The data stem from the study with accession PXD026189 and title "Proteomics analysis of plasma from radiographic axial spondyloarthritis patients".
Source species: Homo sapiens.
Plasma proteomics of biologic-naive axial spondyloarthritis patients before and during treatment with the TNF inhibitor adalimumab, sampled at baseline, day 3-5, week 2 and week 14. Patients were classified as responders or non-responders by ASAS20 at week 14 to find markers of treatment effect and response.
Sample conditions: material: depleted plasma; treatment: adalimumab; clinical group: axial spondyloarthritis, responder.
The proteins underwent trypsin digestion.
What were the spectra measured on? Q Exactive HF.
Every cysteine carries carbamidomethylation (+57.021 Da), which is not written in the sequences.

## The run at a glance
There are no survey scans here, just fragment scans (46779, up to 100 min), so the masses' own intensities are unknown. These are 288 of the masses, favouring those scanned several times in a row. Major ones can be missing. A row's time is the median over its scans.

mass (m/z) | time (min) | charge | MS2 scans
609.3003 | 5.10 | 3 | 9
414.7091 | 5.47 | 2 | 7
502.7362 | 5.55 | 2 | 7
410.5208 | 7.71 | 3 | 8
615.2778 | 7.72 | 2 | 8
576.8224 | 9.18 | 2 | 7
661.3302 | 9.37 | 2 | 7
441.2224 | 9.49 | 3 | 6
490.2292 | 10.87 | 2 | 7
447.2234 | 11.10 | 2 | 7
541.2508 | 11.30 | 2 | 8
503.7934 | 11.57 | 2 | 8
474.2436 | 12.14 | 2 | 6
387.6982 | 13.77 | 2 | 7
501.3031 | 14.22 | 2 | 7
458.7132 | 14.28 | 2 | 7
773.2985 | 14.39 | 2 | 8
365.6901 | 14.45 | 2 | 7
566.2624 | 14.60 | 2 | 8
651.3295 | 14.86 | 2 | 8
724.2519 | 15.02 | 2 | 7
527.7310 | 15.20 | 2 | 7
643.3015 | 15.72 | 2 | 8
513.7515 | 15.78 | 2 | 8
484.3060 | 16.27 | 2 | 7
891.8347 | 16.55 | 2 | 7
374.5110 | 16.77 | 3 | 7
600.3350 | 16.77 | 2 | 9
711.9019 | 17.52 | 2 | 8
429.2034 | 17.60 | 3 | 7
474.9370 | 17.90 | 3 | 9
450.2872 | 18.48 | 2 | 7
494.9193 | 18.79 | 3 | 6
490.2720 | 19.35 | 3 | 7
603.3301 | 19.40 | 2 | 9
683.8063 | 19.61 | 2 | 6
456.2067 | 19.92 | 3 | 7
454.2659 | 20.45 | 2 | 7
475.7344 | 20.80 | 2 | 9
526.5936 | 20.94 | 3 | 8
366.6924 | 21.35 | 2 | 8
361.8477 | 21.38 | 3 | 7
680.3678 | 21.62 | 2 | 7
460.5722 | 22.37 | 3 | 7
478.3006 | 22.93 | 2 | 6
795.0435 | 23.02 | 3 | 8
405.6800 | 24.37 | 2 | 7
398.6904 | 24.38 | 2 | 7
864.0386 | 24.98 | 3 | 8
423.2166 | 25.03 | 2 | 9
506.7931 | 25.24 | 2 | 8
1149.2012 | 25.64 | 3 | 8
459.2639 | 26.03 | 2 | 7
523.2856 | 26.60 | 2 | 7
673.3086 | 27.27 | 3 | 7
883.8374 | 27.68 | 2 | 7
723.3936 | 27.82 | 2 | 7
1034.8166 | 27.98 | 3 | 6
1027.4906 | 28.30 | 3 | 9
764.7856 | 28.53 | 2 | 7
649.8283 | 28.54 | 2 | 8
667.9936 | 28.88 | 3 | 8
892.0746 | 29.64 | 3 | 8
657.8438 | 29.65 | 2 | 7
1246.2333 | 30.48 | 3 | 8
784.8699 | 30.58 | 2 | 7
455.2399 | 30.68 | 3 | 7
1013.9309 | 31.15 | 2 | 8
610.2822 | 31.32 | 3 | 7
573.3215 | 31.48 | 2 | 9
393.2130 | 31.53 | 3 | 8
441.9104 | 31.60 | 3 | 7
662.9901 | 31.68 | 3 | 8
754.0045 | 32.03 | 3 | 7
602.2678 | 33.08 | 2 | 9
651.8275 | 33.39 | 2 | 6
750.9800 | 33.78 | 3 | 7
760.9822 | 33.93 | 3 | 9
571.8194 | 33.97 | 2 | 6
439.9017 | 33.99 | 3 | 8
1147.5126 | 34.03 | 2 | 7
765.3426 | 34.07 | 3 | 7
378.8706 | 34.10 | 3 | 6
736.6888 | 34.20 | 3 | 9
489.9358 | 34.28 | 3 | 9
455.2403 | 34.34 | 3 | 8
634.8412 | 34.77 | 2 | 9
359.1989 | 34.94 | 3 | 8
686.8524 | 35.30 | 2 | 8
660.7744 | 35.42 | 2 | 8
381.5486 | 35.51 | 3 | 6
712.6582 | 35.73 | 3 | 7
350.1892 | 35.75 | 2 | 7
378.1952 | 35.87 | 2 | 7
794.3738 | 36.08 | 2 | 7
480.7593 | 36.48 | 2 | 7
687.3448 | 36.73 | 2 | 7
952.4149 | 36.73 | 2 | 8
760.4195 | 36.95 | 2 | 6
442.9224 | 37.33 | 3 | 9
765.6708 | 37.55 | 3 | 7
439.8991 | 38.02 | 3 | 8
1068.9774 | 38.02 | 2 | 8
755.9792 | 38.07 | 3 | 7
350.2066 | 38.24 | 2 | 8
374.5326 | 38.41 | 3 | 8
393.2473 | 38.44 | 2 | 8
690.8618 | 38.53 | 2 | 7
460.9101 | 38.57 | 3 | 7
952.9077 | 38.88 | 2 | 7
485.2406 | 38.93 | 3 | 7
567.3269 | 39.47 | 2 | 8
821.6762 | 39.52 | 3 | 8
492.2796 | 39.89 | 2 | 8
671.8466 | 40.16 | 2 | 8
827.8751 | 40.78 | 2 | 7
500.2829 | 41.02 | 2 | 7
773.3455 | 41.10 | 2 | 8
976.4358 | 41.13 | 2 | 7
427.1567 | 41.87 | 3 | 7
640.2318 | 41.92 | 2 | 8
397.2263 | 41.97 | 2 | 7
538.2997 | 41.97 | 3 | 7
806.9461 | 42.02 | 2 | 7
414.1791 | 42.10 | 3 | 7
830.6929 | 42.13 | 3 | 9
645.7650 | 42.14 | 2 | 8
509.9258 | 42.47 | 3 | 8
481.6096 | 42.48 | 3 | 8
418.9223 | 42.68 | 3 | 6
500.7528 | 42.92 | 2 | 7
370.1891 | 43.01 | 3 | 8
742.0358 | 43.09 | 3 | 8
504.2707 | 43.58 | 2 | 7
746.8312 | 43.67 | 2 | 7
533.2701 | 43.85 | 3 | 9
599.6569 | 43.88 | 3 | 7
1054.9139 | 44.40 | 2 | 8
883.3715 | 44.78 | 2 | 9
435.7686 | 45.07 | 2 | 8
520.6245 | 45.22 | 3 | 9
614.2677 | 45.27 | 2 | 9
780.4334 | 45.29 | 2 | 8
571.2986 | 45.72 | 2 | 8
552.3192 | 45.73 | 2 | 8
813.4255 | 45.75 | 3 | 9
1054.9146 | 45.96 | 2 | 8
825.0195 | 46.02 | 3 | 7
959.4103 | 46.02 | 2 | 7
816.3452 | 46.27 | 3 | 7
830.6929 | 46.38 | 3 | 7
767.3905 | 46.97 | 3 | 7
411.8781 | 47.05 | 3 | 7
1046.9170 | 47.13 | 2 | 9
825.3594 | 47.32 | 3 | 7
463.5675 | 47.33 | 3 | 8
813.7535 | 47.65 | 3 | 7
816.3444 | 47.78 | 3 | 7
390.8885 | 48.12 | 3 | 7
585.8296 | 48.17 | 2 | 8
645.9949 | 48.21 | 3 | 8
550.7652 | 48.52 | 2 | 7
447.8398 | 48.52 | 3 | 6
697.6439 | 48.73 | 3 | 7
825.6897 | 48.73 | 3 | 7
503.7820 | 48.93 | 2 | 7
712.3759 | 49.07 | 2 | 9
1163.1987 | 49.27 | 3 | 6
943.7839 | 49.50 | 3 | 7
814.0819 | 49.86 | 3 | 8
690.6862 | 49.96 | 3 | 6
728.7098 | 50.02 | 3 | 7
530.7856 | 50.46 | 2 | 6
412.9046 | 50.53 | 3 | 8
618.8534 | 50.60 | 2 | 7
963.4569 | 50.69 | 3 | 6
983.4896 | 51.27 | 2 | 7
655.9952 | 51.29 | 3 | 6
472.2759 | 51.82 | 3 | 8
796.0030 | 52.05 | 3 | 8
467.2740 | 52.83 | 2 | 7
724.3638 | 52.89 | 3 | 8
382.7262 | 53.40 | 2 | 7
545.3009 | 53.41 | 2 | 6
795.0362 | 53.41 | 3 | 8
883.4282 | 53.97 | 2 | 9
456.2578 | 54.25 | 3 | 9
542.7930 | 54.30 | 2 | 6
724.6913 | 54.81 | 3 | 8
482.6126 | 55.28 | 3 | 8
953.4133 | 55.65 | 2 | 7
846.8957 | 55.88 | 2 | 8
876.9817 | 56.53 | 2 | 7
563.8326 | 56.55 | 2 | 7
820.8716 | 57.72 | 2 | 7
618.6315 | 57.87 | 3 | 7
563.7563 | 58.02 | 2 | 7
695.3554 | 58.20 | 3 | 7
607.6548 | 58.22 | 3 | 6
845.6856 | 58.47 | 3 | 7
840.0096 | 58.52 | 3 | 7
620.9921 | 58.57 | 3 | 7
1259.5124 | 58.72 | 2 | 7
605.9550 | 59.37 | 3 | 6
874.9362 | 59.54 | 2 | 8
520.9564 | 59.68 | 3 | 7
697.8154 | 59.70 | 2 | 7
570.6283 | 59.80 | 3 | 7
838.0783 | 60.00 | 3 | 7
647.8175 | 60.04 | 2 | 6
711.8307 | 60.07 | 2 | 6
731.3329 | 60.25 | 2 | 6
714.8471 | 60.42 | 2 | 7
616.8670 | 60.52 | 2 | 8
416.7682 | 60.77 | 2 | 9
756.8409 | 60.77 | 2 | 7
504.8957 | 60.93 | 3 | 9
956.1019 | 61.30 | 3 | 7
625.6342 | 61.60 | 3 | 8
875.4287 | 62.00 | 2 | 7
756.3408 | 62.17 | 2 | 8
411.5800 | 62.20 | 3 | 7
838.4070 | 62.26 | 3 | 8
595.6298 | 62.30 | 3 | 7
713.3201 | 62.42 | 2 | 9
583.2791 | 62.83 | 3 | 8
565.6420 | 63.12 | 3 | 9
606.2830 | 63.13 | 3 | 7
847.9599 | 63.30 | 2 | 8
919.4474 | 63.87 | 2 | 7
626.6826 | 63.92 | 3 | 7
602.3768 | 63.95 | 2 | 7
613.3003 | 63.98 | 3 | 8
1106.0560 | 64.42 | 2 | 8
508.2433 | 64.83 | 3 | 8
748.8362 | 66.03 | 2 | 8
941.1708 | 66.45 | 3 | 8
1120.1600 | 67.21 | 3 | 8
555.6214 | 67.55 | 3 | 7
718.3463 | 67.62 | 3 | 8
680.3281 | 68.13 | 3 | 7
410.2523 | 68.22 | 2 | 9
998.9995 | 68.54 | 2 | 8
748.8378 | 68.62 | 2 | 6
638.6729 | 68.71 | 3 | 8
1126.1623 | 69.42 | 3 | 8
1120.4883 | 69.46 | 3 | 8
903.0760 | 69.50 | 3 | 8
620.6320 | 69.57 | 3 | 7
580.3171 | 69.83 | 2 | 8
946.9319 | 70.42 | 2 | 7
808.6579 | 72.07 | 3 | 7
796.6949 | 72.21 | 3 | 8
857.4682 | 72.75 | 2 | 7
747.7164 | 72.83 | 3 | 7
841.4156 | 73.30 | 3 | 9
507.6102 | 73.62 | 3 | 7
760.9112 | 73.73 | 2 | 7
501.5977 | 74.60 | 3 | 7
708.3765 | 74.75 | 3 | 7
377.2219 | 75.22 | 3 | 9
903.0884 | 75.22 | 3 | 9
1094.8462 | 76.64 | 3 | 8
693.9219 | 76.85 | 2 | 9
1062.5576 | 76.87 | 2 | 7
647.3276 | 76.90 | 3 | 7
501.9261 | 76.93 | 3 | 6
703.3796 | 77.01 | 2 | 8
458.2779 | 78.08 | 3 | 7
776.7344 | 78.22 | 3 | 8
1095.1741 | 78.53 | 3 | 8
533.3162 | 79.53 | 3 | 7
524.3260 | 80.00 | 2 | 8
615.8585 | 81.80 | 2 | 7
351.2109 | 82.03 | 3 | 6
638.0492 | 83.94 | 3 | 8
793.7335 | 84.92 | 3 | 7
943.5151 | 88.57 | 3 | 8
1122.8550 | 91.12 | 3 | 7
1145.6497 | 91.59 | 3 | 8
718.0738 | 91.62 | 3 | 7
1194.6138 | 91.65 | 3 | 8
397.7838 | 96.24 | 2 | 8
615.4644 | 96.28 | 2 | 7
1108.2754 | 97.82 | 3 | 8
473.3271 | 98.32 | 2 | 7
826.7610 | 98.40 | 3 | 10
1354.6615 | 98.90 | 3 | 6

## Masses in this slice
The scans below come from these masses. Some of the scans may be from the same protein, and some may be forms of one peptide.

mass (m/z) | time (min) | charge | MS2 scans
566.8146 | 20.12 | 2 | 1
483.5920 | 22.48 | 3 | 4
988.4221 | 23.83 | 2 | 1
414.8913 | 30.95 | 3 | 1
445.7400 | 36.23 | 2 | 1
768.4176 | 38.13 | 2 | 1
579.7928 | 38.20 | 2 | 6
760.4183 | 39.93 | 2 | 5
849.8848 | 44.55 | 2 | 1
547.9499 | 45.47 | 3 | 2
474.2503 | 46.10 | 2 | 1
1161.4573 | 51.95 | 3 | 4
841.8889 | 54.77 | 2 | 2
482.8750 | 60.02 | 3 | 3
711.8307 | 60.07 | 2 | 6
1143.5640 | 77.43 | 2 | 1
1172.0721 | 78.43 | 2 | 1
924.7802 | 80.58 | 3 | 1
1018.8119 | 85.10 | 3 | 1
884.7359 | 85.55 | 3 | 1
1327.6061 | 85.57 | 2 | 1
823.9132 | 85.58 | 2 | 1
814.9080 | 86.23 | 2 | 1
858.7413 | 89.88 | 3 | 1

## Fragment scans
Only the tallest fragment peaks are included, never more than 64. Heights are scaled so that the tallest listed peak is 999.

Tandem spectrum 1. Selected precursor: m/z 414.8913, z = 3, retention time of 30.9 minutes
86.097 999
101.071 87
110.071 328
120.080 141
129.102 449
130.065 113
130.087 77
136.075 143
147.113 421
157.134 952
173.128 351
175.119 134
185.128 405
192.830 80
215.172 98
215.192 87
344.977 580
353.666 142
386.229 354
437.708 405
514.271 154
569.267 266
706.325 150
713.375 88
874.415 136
Best match: ALALPAHSYSGR
Posterior probability: 0.90
Protein: Vitronectin (VTN, P04004)
Peak annotations: 175.119 is y1; 569.267 is y5; 706.325 is y6; 353.666 is y6++; 874.415 is y8; 437.708 is y8++; 185.128 is b2; 157.134 is a2; 86.097 is imm(L/I); 110.071 is imm(H); 136.075 is imm(Y)

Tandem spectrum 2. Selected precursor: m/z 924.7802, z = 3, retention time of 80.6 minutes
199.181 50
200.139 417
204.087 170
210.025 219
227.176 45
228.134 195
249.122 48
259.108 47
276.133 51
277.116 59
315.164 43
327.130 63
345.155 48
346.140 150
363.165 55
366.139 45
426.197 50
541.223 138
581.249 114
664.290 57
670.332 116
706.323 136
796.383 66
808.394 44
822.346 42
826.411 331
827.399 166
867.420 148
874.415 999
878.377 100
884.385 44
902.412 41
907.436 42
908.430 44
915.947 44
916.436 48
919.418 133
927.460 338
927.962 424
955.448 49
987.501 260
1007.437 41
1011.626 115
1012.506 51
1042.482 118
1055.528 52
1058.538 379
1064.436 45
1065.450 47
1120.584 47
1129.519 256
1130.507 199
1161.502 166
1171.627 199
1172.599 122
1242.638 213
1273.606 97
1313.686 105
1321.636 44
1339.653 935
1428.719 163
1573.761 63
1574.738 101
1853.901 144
Best match: NISDGFDGIPDNVDAALALPAHSYSGR
Posterior probability: 0.90
Protein: Vitronectin (VTN, P04004)
Peak annotations: 706.323 is y6; 874.415 is y8; 987.501 is y9; 1058.538 is y10; 1171.627 is y11; 1242.638 is y12; 1313.686 is y13; 1428.719 is y14; 1853.901 is y18; 927.460 is y18++; 1012.506 is y20++; 228.134 is b2; 315.164 is b3; 919.418 is b9; 276.133 is y5-H2O++; 345.155 is y6-NH3++; 200.139 is a2; 327.130 is internal-PDN; 426.197 is internal-PDNV; 541.223 is internal-PDNVD; 927.962 is y18++ isotope

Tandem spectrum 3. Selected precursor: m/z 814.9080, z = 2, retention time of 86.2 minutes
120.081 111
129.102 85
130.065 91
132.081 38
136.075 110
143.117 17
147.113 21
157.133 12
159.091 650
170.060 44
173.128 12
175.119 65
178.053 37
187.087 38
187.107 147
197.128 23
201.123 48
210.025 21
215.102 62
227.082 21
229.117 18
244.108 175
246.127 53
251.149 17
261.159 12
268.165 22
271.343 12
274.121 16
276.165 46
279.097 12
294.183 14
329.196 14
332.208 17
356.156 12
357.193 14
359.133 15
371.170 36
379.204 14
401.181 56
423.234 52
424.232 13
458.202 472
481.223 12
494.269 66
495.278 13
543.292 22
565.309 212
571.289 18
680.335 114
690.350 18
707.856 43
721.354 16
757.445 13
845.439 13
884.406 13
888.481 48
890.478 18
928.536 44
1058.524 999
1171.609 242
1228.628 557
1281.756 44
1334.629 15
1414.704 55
Best match: DVWGIE(-18.01)GPIDAAFTR
Posterior probability: 0.85
Alternative assignments: anything else, 0.15
Protein: Vitronectin (VTN, P04004)
Peak annotations: 175.119 is y1; 276.165 is y2; 423.234 is y3; 494.269 is y4; 565.309 is y5; 680.335 is y6; 890.478 is y8; 1058.524 is y10; 1171.609 is y11; 1228.628 is y12; 1414.704 is y13; 707.856 is y13++; 215.102 is b2; 401.181 is b3; 458.202 is b4; 571.289 is b5; 187.107 is a2; 543.292 is a5; 201.123 is internal-ID-CO; 229.117 is internal-ID; 244.108 is internal-WG; 268.165 is internal-GPI; 357.193 is internal-WGI; 120.081 is imm(F); 159.091 is imm(W)

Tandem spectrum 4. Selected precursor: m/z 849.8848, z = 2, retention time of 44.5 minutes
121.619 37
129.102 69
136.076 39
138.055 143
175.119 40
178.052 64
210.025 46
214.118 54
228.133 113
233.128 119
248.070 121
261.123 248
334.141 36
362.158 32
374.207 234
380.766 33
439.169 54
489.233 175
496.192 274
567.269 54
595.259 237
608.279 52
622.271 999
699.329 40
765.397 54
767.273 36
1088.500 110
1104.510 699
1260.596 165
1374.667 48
Best match: DWHGVPGQVDAAM(+31.99)AGR
Posterior probability: 0.40
Alternative assignments: anything else, 0.60
Protein: Vitronectin (VTN, P04004), if the peptide is right
Peak annotations: 175.119 is y1; 608.279 is y6; 1104.510 is y11; 1260.596 is y13; 699.329 is y14++; 439.169 is b3; 496.192 is b4; 595.259 is b5; 567.269 is a5

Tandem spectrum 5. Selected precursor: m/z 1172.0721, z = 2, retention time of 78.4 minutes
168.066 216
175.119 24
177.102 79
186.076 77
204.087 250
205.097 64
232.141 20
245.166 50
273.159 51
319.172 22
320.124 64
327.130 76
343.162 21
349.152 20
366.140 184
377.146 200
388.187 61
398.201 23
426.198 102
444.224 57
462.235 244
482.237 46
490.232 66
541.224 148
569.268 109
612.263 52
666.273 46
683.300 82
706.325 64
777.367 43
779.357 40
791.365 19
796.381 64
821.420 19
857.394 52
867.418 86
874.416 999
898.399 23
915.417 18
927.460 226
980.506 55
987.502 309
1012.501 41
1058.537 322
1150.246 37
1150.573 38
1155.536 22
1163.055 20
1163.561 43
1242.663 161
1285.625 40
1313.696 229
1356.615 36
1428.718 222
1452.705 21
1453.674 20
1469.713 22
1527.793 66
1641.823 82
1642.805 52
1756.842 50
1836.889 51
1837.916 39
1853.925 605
Relative to scan 2, the neutral mass is about 429.19 Da lighter. Shared peaks include scan 2's y9, y10, y12, y13, y14, y18, y18++ and y20++. Moved by the same mass: scan 2's b9 to 490.232 (b5 here).
Best match: GFDGIPDNVDAALALPAHSYSGR
Posterior probability: 0.99
Protein: Vitronectin (VTN, P04004)
Peak annotations: 175.119 is y1; 232.141 is y2; 319.172 is y3; 482.237 is y4; 569.268 is y5; 706.325 is y6; 777.367 is y7; 874.416 is y8; 987.502 is y9; 1058.537 is y10; 1242.663 is y12; 1313.696 is y13; 1428.718 is y14; 1527.793 is y15; 1641.823 is y16; 821.420 is y16++; 1756.842 is y17; 1853.925 is y18; 927.460 is y18++; 1012.501 is y20++; 205.097 is b2; 320.124 is b3; 377.146 is b4; 490.232 is b5; 915.417 is b9; 1469.713 is b15; 857.394 is y8-NH3; 1836.889 is y18-NH3; 898.399 is b9-NH3; 1452.705 is b15-NH3; 177.102 is a2; 349.152 is a4; 462.235 is a5; 1163.055 is p-H2O++; 1163.561 is p-NH3++; 327.130 is internal-PDN; 426.198 is internal-PDNV; 541.224 is internal-PDNVD; 612.263 is internal-PDNVDA

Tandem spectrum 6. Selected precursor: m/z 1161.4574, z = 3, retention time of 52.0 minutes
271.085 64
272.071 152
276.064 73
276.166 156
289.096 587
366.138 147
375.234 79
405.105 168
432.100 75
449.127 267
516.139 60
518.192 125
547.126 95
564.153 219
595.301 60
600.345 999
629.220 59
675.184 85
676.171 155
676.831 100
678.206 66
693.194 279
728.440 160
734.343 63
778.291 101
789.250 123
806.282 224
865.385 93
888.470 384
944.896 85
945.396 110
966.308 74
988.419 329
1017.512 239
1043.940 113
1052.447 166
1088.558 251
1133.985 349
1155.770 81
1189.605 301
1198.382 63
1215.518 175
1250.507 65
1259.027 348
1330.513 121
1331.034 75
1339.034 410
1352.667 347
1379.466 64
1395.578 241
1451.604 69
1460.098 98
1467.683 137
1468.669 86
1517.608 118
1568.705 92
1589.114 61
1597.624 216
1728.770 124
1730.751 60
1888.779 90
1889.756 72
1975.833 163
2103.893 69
Best match: CQCDELCSYYQSCCTDYTAECKPQVTR
Posterior probability: 0.99
Protein: Vitronectin (VTN, P04004)
Peak annotations: 276.166 is y2; 375.234 is y3; 600.345 is y5; 728.440 is y6; 888.470 is y7; 1017.512 is y8; 1088.558 is y9; 1189.605 is y10; 595.301 is y10++; 1352.667 is y11; 676.831 is y11++; 1467.683 is y12; 734.343 is y12++; 1728.770 is y14; 1888.779 is y15; 944.896 is y15++; 1975.833 is y16; 988.419 is y16++; 2103.893 is y17; 1052.447 is y17++; 1133.985 is y18++; 1215.518 is y19++; 1259.027 is y20++; 1339.034 is y21++; 1395.578 is y22++; 1460.098 is y23++; 1517.608 is y24++; 1597.624 is y25++; 289.096 is b2; 449.127 is b3; 564.153 is b4; 693.194 is b5; 806.282 is b6; 966.308 is b7; 1379.466 is b10; 1043.940 is y17-NH3++; 1250.507 is y20-NH3++; 1330.513 is y21-NH3++; 1451.604 is y23-NH3++; 1589.114 is y25-NH3++; 271.085 is b2-H2O; 272.071 is b2-NH3; 432.100 is b3-NH3; 547.126 is b4-NH3; 675.184 is b5-H2O; 676.171 is b5-NH3; 789.250 is b6-NH3; 1198.382 is b9-H2O; 1155.770 is p-NH3+++; 276.064 is internal-CD; 405.105 is internal-CDE; 518.192 is internal-CDEL; 945.396 is y15++ isotope

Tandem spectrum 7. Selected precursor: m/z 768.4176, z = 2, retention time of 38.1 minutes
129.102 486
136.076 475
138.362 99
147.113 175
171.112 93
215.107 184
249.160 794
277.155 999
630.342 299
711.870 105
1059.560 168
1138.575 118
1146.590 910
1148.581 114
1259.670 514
Best match: IYISGM(+15.99)AP(+15.99)RPSLAK
Posterior probability: 0.20
Alternative assignments: IYISGM(+15.99)APRP(+15.99)SLAK, 0.20; anything else, 0.60
Protein: Vitronectin (VTN, P04004), if the peptide is right
Peak annotations (top candidate): 147.113 is y1; 1059.560 is y10; 1146.590 is y11; 1259.670 is y12; 630.342 is y12++; 711.870 is y13++; 277.155 is b2; 129.102 is y1-H2O; 249.160 is a2; 136.076 is imm(Y)

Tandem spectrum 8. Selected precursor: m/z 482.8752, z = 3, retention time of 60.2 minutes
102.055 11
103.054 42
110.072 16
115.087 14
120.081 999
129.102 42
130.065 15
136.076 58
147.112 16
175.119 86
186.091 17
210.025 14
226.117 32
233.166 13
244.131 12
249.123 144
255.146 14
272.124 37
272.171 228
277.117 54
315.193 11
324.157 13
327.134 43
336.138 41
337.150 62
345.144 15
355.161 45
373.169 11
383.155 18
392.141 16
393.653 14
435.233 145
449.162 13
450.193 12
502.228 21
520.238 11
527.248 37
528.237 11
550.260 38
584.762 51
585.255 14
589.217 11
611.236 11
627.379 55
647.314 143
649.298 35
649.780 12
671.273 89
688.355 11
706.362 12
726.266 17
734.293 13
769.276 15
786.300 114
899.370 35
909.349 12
Best match: FEDGVLDPDYPR + an aluminium ion in place of three protons (+23.958 Da) (site open)
Posterior probability: 0.90
Protein: Vitronectin (VTN, P04004)
Peak annotations: 175.119 is y1; 272.171 is y2; 435.233 is y3; 550.260 is y4; 647.314 is y5; 324.157 is y5++; 786.300 is y6; 393.653 is y6++; 899.370 is y7; 450.193 is y7++; 528.237 is y9++; 277.117 is b2; 392.141 is b3; 449.162 is b4; 255.146 is y2-NH3; 769.276 is y6-NH3; 249.123 is a2; 272.124 is internal-DGV; 102.055 is imm(E); 120.081 is imm(F); 136.076 is imm(Y)

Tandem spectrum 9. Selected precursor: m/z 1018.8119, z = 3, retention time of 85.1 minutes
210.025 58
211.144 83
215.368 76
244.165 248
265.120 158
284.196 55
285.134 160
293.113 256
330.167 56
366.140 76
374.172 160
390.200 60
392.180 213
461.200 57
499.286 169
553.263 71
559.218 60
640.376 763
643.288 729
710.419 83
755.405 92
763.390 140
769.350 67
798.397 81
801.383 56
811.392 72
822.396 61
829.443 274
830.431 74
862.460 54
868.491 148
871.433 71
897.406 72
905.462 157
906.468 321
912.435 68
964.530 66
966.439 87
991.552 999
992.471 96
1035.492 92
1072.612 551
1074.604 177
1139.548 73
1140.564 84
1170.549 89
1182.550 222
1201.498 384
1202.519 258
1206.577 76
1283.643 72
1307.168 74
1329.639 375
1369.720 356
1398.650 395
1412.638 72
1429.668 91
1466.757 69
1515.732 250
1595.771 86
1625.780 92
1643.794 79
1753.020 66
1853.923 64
Best match: M(+15.99)D(-18.01)WLVPATCEPIQSVFFFSGDKYYR
Posterior probability: 0.20
Alternative assignments: MD(-18.01)W(+15.99)LVPATCEPIQSVFFFSGDKYYR, 0.15; anything else, 0.65
Protein: Vitronectin (VTN, P04004), if the peptide is right
Peak annotations (top candidate): 801.383 is y6; 1035.492 is y8; 1182.550 is y9; 1329.639 is y10; 1515.732 is y12; 1643.794 is y13; 822.396 is y13++; 1853.923 is y15; 1206.577 is y20++; 643.288 is b5; 811.392 is b7; 912.435 is b8; 1201.498 is b10; 1625.780 is y13-H2O; 559.218 is internal-PATCE

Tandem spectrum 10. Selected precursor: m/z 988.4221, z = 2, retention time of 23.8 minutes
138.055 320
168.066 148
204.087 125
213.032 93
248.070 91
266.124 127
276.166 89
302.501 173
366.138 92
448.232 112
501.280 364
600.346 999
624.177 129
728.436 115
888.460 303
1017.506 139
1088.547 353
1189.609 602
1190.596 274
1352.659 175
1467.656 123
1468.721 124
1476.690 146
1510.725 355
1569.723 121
Compared with scan 6, this peptide measures about 1506.52 Da lighter. Shared peaks include scan 6's y2, y5, y6, y7, y8, y9, y10 and y11.
Best match: SCCTDYTAECKPQVTR
Posterior probability: 0.99
Protein: Vitronectin (VTN, P04004)
Peak annotations: 276.166 is y2; 600.346 is y5; 728.436 is y6; 888.460 is y7; 1017.506 is y8; 1088.547 is y9; 1189.609 is y10; 1352.659 is y11; 248.070 is b2; 624.177 is b5

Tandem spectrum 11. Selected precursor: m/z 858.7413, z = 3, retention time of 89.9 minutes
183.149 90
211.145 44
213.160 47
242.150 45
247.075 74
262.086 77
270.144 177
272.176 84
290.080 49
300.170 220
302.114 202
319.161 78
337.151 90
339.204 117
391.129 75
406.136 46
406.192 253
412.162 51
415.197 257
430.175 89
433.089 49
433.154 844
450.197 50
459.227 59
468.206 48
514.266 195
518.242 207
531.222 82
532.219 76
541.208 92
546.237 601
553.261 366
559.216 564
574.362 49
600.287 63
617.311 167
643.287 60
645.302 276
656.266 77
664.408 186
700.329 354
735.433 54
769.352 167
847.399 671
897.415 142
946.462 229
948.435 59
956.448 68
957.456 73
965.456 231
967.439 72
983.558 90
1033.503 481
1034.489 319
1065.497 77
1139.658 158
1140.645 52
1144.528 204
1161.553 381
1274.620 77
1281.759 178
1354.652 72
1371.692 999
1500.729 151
Best match: MDWLVPATCEPIQSVFFFSGDK
Posterior probability: 0.99
Protein: Vitronectin (VTN, P04004)
Peak annotations: 319.161 is y3; 406.192 is y4; 553.261 is y5; 700.329 is y6; 847.399 is y7; 946.462 is y8; 1033.503 is y9; 1161.553 is y10; 1371.692 is y12; 1500.729 is y13; 965.456 is y17++; 247.075 is b2; 433.154 is b3; 546.237 is b4; 645.302 is b5; 415.197 is y7-H2O++; 1144.528 is y10-NH3; 1354.652 is y12-NH3; 956.448 is y17-H2O++; 518.242 is a4; 617.311 is a5; 183.149 is internal-PI-CO; 211.145 is internal-PI; 213.160 is internal-LV; 242.150 is internal-IQ; 262.086 is internal-TC; 270.144 is internal-PAT; 272.176 is internal-WL-CO; 290.080 is internal-CE; 300.170 is internal-WL; 302.114 is internal-DW; 339.204 is internal-PIQ; 391.129 is internal-TCE; 430.175 is internal-PATC; 514.266 is internal-DWLV; 559.216 is internal-PATCE; 656.266 is internal-PATCEP

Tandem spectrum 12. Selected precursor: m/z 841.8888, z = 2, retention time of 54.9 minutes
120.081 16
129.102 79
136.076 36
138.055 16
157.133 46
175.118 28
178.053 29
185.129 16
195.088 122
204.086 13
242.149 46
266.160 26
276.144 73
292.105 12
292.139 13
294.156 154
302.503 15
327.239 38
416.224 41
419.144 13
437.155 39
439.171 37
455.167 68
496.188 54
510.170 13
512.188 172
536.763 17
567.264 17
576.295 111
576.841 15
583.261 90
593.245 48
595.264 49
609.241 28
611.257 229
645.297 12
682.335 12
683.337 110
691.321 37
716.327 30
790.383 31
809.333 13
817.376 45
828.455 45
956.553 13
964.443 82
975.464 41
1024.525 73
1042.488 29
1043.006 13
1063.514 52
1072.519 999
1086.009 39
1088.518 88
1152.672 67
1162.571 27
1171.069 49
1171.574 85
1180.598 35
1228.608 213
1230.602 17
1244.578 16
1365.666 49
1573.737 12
Best match: DW(+15.99)HGVPGQVDAAMAGR
Posterior probability: 0.75
Alternative assignments: anything else, 0.25
Protein: Vitronectin (VTN, P04004), if the peptide is right
Peak annotations: 175.118 is y1; 576.295 is y6; 691.321 is y7; 790.383 is y8; 975.464 is y10; 1072.519 is y11; 536.763 is y11++; 1228.608 is y13; 1365.666 is y14; 683.337 is y14++; 455.167 is b3; 512.188 is b4; 611.257 is b5; 437.155 is b3-H2O; 593.245 is b5-H2O; 583.261 is a5; 195.088 is internal-HG; 294.156 is internal-HGV

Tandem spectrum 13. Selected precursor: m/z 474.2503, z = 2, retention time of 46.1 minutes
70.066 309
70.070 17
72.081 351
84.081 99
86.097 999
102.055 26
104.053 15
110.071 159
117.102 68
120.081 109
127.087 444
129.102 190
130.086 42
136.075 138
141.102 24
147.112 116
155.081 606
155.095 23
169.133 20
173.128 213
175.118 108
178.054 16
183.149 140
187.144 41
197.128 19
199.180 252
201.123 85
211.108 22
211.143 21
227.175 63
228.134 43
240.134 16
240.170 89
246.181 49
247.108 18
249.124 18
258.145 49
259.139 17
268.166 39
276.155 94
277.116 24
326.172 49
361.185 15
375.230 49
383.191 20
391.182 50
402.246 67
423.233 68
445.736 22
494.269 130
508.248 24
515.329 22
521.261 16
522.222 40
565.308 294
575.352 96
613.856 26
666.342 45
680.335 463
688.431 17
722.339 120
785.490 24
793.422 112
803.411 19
Compared with scan 3, the neutral mass is about 681.32 Da lighter. Recurring here: that scan's y1, y3, y4, y5 and y6.
Best match: GPIDAAFTR
Posterior probability: 0.99
Protein: Vitronectin (VTN, P04004)
Peak annotations: 175.118 is y1; 423.233 is y3; 494.269 is y4; 565.308 is y5; 680.335 is y6; 793.422 is y7; 445.736 is y8++; 155.081 is b2; 268.166 is b3; 383.191 is b4; 259.139 is y2-NH3; 127.087 is a2; 240.170 is a3; 183.149 is internal-PI-CO; 211.143 is internal-PI; 249.124 is internal-FT; 326.172 is internal-PID; 70.066 is imm(P); 86.097 is imm(L/I); 120.081 is imm(F)

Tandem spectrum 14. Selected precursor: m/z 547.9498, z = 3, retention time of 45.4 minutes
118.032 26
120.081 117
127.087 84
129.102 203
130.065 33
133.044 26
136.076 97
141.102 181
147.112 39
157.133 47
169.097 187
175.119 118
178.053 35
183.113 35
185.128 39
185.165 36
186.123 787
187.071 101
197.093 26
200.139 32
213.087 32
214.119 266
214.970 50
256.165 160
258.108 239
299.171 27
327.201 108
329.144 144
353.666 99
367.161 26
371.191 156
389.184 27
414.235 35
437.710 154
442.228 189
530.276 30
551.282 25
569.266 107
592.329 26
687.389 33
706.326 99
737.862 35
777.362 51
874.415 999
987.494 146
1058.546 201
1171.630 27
Against scan 1, this peptide measures about 399.18 Da heavier. The peaks in common include that scan's y1, y5, y6, y6++, y8 and y8++.
Best match: NVDAALALPAHSYSGR
Posterior probability: 0.99
Protein: Vitronectin (VTN, P04004)
Peak annotations: 175.119 is y1; 569.266 is y5; 706.326 is y6; 353.666 is y6++; 777.362 is y7; 389.184 is y7++; 874.415 is y8; 437.710 is y8++; 987.494 is y9; 1058.546 is y10; 1171.630 is y11; 214.119 is b2; 329.144 is b3; 197.093 is b2-NH3; 186.123 is a2; 141.102 is internal-PA-CO; 157.133 is internal-AL-CO; 169.097 is internal-PA; 185.128 is internal-AL; 187.071 is internal-DA; 256.165 is internal-AAL; 258.108 is internal-DAA; 327.201 is internal-AALA; 371.191 is internal-DAAL; 136.076 is imm(Y)

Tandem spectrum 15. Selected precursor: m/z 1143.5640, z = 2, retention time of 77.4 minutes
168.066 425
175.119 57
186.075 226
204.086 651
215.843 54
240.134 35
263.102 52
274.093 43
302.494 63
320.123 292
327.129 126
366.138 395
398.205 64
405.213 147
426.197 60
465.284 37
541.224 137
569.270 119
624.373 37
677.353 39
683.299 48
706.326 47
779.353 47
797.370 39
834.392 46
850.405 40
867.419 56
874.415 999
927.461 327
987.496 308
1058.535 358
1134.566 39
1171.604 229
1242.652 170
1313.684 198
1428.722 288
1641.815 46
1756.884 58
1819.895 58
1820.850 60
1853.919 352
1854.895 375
Against scan 5, the neutral mass is about 57.02 Da lighter. The peaks in common include scan 5's y9, y10, y12, y13, y14, y16, y18 and y18++. Moved by the same mass: that scan's b3 to 263.102 (b2 here), b4 to 320.123 (b3 here).
Best match: FDGIPDNVDAALALPAHSYSGR
Posterior probability: 0.99
Protein: Vitronectin (VTN, P04004)
Peak annotations: 175.119 is y1; 569.270 is y5; 706.326 is y6; 874.415 is y8; 987.496 is y9; 1058.535 is y10; 1171.604 is y11; 1242.652 is y12; 1313.684 is y13; 1428.722 is y14; 1641.815 is y16; 1756.884 is y17; 1853.919 is y18; 927.461 is y18++; 263.102 is b2; 320.123 is b3; 1134.566 is p-H2O++; 327.129 is internal-PDN; 426.197 is internal-PDNV; 541.224 is internal-PDNVD

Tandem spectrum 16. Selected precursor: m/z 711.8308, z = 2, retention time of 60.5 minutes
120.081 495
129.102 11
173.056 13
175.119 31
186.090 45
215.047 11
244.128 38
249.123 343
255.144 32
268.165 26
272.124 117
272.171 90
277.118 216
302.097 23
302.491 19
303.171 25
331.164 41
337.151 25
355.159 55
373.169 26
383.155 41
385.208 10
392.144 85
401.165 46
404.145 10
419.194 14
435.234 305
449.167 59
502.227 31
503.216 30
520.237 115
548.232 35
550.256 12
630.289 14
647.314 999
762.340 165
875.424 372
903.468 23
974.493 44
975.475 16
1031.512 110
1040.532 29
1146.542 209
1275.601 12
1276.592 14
Compared with scan 8, the neutral mass is about 23.96 Da lighter. Recurring here: that scan's b2, b3, b4, y1, y2, y3, y4 and y5. Moved by the same mass: scan 8's y6 to 762.340, y7 to 875.424.
Best match: FEDGVLDPDYPR
Posterior probability: 0.99
Protein: Vitronectin (VTN, P04004)
Peak annotations: 175.119 is y1; 272.171 is y2; 435.234 is y3; 550.256 is y4; 647.314 is y5; 762.340 is y6; 875.424 is y7; 974.493 is y8; 1031.512 is y9; 1146.542 is y10; 277.118 is b2; 392.144 is b3; 449.167 is b4; 548.232 is b5; 255.144 is y2-NH3; 630.289 is y5-NH3; 249.123 is a2; 520.237 is a5; 173.056 is internal-DG; 272.124 is internal-DGV; 302.097 is internal-EDG; 385.208 is internal-DGVL; 401.165 is internal-EDGV; 120.081 is imm(F)

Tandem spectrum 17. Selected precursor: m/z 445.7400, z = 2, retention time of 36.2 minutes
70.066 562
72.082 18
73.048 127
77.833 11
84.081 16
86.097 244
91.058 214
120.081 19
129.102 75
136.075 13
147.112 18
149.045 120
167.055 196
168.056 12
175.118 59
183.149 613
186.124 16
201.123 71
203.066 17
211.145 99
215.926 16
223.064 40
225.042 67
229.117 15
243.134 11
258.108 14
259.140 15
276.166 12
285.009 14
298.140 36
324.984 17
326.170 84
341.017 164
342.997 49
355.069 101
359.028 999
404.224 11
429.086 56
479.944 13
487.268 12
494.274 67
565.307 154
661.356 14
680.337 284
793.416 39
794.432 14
Relative to scan 13, this peptide measures about 57.02 Da lighter. The peaks in common include scan 13's y1, y4, y5, y6 and y7. Moved by the same mass: scan 13's b3 to 211.145 (b2 here), b4 to 326.170 (b3 here).
Best match: PIDAAFTR
Posterior probability: 0.99
Protein: Vitronectin (VTN, P04004)
Peak annotations: 175.118 is y1; 276.166 is y2; 494.274 is y4; 565.307 is y5; 680.337 is y6; 793.416 is y7; 211.145 is b2; 326.170 is b3; 259.140 is y2-NH3; 183.149 is a2; 201.123 is internal-ID-CO; 229.117 is internal-ID; 258.108 is internal-DAA; 70.066 is imm(P); 86.097 is imm(L/I); 120.081 is imm(F)

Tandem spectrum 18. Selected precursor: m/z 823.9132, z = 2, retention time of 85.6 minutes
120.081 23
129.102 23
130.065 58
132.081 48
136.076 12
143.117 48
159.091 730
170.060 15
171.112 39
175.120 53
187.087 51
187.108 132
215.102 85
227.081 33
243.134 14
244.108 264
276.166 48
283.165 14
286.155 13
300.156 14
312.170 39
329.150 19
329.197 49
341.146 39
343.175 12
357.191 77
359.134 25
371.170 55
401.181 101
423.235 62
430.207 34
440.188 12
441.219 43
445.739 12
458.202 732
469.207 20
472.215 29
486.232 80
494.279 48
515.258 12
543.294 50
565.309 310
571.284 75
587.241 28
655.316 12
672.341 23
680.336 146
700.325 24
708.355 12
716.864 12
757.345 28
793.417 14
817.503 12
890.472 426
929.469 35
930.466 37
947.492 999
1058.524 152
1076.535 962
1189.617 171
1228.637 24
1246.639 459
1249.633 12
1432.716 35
Against scan 3, the neutral mass is about 18.01 Da heavier. Shared peaks include scan 3's b4, b5, y1, y2, y3, y5, y6 and y8. Shifted by that mass, divided by the ion's charge: that scan's y10 to 1076.535, y11 to 1189.617, y12 to 1246.639, y13 to 1432.716, y13++ to 716.864.
Best match: DVWGIEGPIDAAFTR
Posterior probability: 0.99
Protein: Vitronectin (VTN, P04004)
Peak annotations: 175.120 is y1; 276.166 is y2; 423.235 is y3; 565.309 is y5; 680.336 is y6; 793.417 is y7; 890.472 is y8; 445.739 is y8++; 947.492 is y9; 1076.535 is y10; 1189.617 is y11; 1246.639 is y12; 1432.716 is y13; 716.864 is y13++; 215.102 is b2; 401.181 is b3; 458.202 is b4; 571.284 is b5; 700.325 is b6; 757.345 is b7; 930.466 is y9-NH3; 1058.524 is y10-H2O; 1228.637 is y12-H2O; 708.355 is y13-NH3++; 440.188 is b4-H2O; 187.108 is a2; 430.207 is a4; 543.294 is a5; 143.117 is internal-GI-CO; 171.112 is internal-GI; 243.134 is internal-IE; 244.108 is internal-WG; 286.155 is internal-VW; 300.156 is internal-GIE; 343.175 is internal-VWG; 357.191 is internal-WGI; 486.232 is internal-WGIE; 120.081 is imm(F); 159.091 is imm(W)

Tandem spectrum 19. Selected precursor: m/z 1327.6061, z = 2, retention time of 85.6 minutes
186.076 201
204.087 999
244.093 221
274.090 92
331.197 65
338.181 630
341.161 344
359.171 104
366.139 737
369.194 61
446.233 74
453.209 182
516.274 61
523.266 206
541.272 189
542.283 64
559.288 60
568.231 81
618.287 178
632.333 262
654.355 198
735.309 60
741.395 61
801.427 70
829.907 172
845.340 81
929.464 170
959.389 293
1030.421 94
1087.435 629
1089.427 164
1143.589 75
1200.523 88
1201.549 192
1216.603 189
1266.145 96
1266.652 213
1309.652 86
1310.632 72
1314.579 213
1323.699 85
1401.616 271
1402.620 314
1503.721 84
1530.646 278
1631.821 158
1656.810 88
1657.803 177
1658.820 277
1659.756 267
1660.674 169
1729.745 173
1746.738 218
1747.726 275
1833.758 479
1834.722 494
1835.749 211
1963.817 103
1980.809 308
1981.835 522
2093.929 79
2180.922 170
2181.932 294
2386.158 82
Best match: ATWLSLFSSEESNLGANNYDDYR via the M+2 peak
Posterior probability: 0.99
Protein: Vitronectin (VTN, P04004)
Peak annotations: 338.181 is y2; 453.209 is y3; 568.231 is y4; 845.340 is y6; 959.389 is y7; 1030.421 is y8; 1087.435 is y9; 1200.523 is y10; 1314.579 is y11; 1401.616 is y12; 1530.646 is y13; 1746.738 is y15; 1833.758 is y16; 1980.809 is y17; 2093.929 is y18; 2180.922 is y19; 359.171 is b3; 559.288 is b5; 1963.817 is y17-NH3; 341.161 is b3-H2O; 541.272 is b5-H2O; 654.355 is b6-H2O; 801.427 is b7-H2O; 2181.932 is b20-H2O; 1402.620 is y12 isotope

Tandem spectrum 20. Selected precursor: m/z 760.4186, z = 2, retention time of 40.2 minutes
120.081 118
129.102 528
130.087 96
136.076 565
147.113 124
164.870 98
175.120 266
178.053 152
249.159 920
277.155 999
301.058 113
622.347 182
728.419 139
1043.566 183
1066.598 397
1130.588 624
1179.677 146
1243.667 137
Best match: IYISGM(+15.99)APRPSLAK
Posterior probability: 0.40
Alternative assignments: anything else, 0.60
Protein: Vitronectin (VTN, P04004), if the peptide is right
Peak annotations: 147.113 is y1; 1043.566 is y10; 1130.588 is y11; 1243.667 is y12; 622.347 is y12++; 277.155 is b2; 129.102 is y1-H2O; 130.087 is y1-NH3; 1066.598 is y11-CH4SO; 1179.677 is y12-CH4SO; 249.159 is a2; 728.419 is p-CH4SO++; 136.076 is imm(Y)

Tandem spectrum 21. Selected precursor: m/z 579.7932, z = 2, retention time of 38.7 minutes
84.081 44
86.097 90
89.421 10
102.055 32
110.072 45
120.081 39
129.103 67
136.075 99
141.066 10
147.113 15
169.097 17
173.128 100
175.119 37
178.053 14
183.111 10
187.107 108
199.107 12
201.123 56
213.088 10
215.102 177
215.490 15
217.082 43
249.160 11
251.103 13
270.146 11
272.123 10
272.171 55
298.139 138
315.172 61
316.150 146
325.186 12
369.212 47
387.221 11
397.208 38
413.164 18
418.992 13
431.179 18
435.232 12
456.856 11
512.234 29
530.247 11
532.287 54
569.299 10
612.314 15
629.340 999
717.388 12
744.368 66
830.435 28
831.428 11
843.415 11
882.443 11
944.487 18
Best match: VDTVDPPYPR
Posterior probability: 0.99
Protein: Vitronectin (VTN, P04004)
Peak annotations: 175.119 is y1; 272.171 is y2; 435.232 is y3; 532.287 is y4; 629.340 is y5; 315.172 is y5++; 744.368 is y6; 944.487 is y8; 215.102 is b2; 316.150 is b3; 530.247 is b5; 612.314 is y5-NH3; 298.139 is b3-H2O; 397.208 is b4-H2O; 512.234 is b5-H2O; 187.107 is a2; 173.128 is internal-TV-CO; 183.111 is internal-TV-H2O; 201.123 is internal-TV; 213.088 is internal-DP; 217.082 is internal-DT; 431.179 is internal-DTVD; 136.075 is imm(Y)

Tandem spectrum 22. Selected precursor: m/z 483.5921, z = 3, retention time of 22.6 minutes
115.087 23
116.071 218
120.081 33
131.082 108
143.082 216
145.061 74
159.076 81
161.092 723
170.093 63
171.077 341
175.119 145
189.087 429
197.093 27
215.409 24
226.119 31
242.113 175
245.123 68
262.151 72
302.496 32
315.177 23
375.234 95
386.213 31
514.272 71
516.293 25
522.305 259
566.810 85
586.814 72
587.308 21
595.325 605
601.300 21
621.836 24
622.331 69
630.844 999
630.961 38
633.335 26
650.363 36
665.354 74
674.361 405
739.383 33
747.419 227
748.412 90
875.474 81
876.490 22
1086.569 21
Best match: TSAGTRQPQFISR
Posterior probability: 0.99
Protein: Vitronectin (VTN, P04004)
Peak annotations: 175.119 is y1; 262.151 is y2; 375.234 is y3; 522.305 is y4; 650.363 is y5; 747.419 is y6; 875.474 is y7; 516.293 is y8++; 566.810 is y9++; 595.325 is y10++; 630.844 is y11++; 674.361 is y12++; 189.087 is b2; 245.123 is y2-NH3; 633.335 is y5-NH3; 586.814 is y10-NH3++; 621.836 is y11-H2O++; 622.331 is y11-NH3++; 665.354 is y12-H2O++; 171.077 is b2-H2O; 242.113 is b3-H2O; 161.092 is a2; 131.082 is internal-SA-CO; 159.076 is internal-SA; 226.119 is internal-QP; 315.177 is internal-GTR; 386.213 is internal-TRQ; 120.081 is imm(F)

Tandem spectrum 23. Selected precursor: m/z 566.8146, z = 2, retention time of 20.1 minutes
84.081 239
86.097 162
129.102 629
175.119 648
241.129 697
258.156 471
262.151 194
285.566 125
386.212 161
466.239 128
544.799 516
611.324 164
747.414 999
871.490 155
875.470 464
Relative to scan 22, the neutral mass is about 316.14 Da lighter. The peaks in common include scan 22's y1, y2, y6 and y7.
Best match: TRQPQFISR
Posterior probability: 0.99
Protein: Vitronectin (VTN, P04004)
Peak annotations: 175.119 is y1; 262.151 is y2; 747.414 is y6; 875.470 is y7; 258.156 is b2; 386.212 is b3; 611.324 is b5; 871.490 is b7; 241.129 is b2-NH3; 466.239 is b4-NH3; 86.097 is imm(L/I)

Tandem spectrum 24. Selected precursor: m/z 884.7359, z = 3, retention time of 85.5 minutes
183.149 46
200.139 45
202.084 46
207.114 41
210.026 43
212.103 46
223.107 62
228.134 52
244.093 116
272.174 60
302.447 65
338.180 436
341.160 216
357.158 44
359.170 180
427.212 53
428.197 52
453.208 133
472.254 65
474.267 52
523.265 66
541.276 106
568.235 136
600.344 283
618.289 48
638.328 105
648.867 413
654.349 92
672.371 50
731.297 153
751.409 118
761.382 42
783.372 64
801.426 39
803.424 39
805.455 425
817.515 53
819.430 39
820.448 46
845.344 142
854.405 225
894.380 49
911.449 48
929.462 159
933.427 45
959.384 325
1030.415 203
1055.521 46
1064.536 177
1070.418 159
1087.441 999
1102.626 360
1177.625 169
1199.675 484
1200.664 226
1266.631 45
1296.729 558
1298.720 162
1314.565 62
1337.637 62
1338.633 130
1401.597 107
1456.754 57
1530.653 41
Best match: ATWLSLFSSEESNLGANNYDDYR
Posterior probability: 0.99
Protein: Vitronectin (VTN, P04004)
Peak annotations: 338.180 is y2; 453.208 is y3; 568.235 is y4; 731.297 is y5; 845.344 is y6; 959.384 is y7; 1030.415 is y8; 1087.441 is y9; 1314.565 is y11; 1401.597 is y12; 1530.653 is y13; 359.170 is b3; 472.254 is b4; 672.371 is b6; 819.430 is b7; 1070.418 is y9-NH3; 341.160 is b3-H2O; 541.276 is b5-H2O; 801.426 is b7-H2O; 200.139 is internal-NL-CO; 228.134 is internal-NL

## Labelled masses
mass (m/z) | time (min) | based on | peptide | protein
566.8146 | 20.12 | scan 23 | TRQPQFISR | VTN
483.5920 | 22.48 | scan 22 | TSAGTRQPQFISR | VTN
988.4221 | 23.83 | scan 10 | SCCTDYTAECKPQVTR | VTN
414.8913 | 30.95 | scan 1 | ALALPAHSYSGR | VTN
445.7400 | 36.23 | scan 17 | PIDAAFTR | VTN
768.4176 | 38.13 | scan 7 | IYISGM(+15.99)AP(+15.99)RPSLAK (only a guess) | VTN, if the peptide is right
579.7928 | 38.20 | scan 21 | VDTVDPPYPR | VTN
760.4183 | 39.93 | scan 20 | IYISGM(+15.99)APRPSLAK (only a guess) | VTN, if the peptide is right
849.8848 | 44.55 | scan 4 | DWHGVPGQVDAAM(+31.99)AGR (only a guess) | VTN, if the peptide is right
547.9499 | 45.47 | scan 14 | NVDAALALPAHSYSGR | VTN
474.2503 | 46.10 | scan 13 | GPIDAAFTR | VTN
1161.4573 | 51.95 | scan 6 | CQCDELCSYYQSCCTDYTAECKPQVTR | VTN
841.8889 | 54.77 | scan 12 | DW(+15.99)HGVPGQVDAAMAGR (uncertain) | VTN, if the peptide is right
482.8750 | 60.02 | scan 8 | FEDGVLDPDYPR + an aluminium ion in place of three protons (+23.958 Da) (site open) | VTN
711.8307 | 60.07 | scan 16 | FEDGVLDPDYPR | VTN
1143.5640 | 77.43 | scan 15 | FDGIPDNVDAALALPAHSYSGR | VTN
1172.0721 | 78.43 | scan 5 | GFDGIPDNVDAALALPAHSYSGR | VTN
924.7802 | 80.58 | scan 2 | NISDGFDGIPDNVDAALALPAHSYSGR | VTN
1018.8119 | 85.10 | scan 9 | M(+15.99)D(-18.01)WLVPATCEPIQSVFFFSGDKYYR (only a guess) | VTN, if the peptide is right
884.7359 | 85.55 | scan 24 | ATWLSLFSSEESNLGANNYDDYR | VTN
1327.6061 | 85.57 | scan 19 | ATWLSLFSSEESNLGANNYDDYR via the M+2 peak | VTN
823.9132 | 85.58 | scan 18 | DVWGIEGPIDAAFTR | VTN
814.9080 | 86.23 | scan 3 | DVWGIE(-18.01)GPIDAAFTR | VTN
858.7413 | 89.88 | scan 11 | MDWLVPATCEPIQSVFFFSGDK | VTN

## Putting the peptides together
- Scans 1, 2, 3, 5, 6, 8, 10, 11, 13, 14, 15, 16, 17, 18, 19, 21, 22, 23 and 24: 16 peptides of Vitronectin (VTN, P04004). These scans cover residues 38-64, 198-212, 230-268, 325-337, 399-443 and 454-463 of its 478 residues. Scans 4, 7, 9, 12 and 20 may belong here too.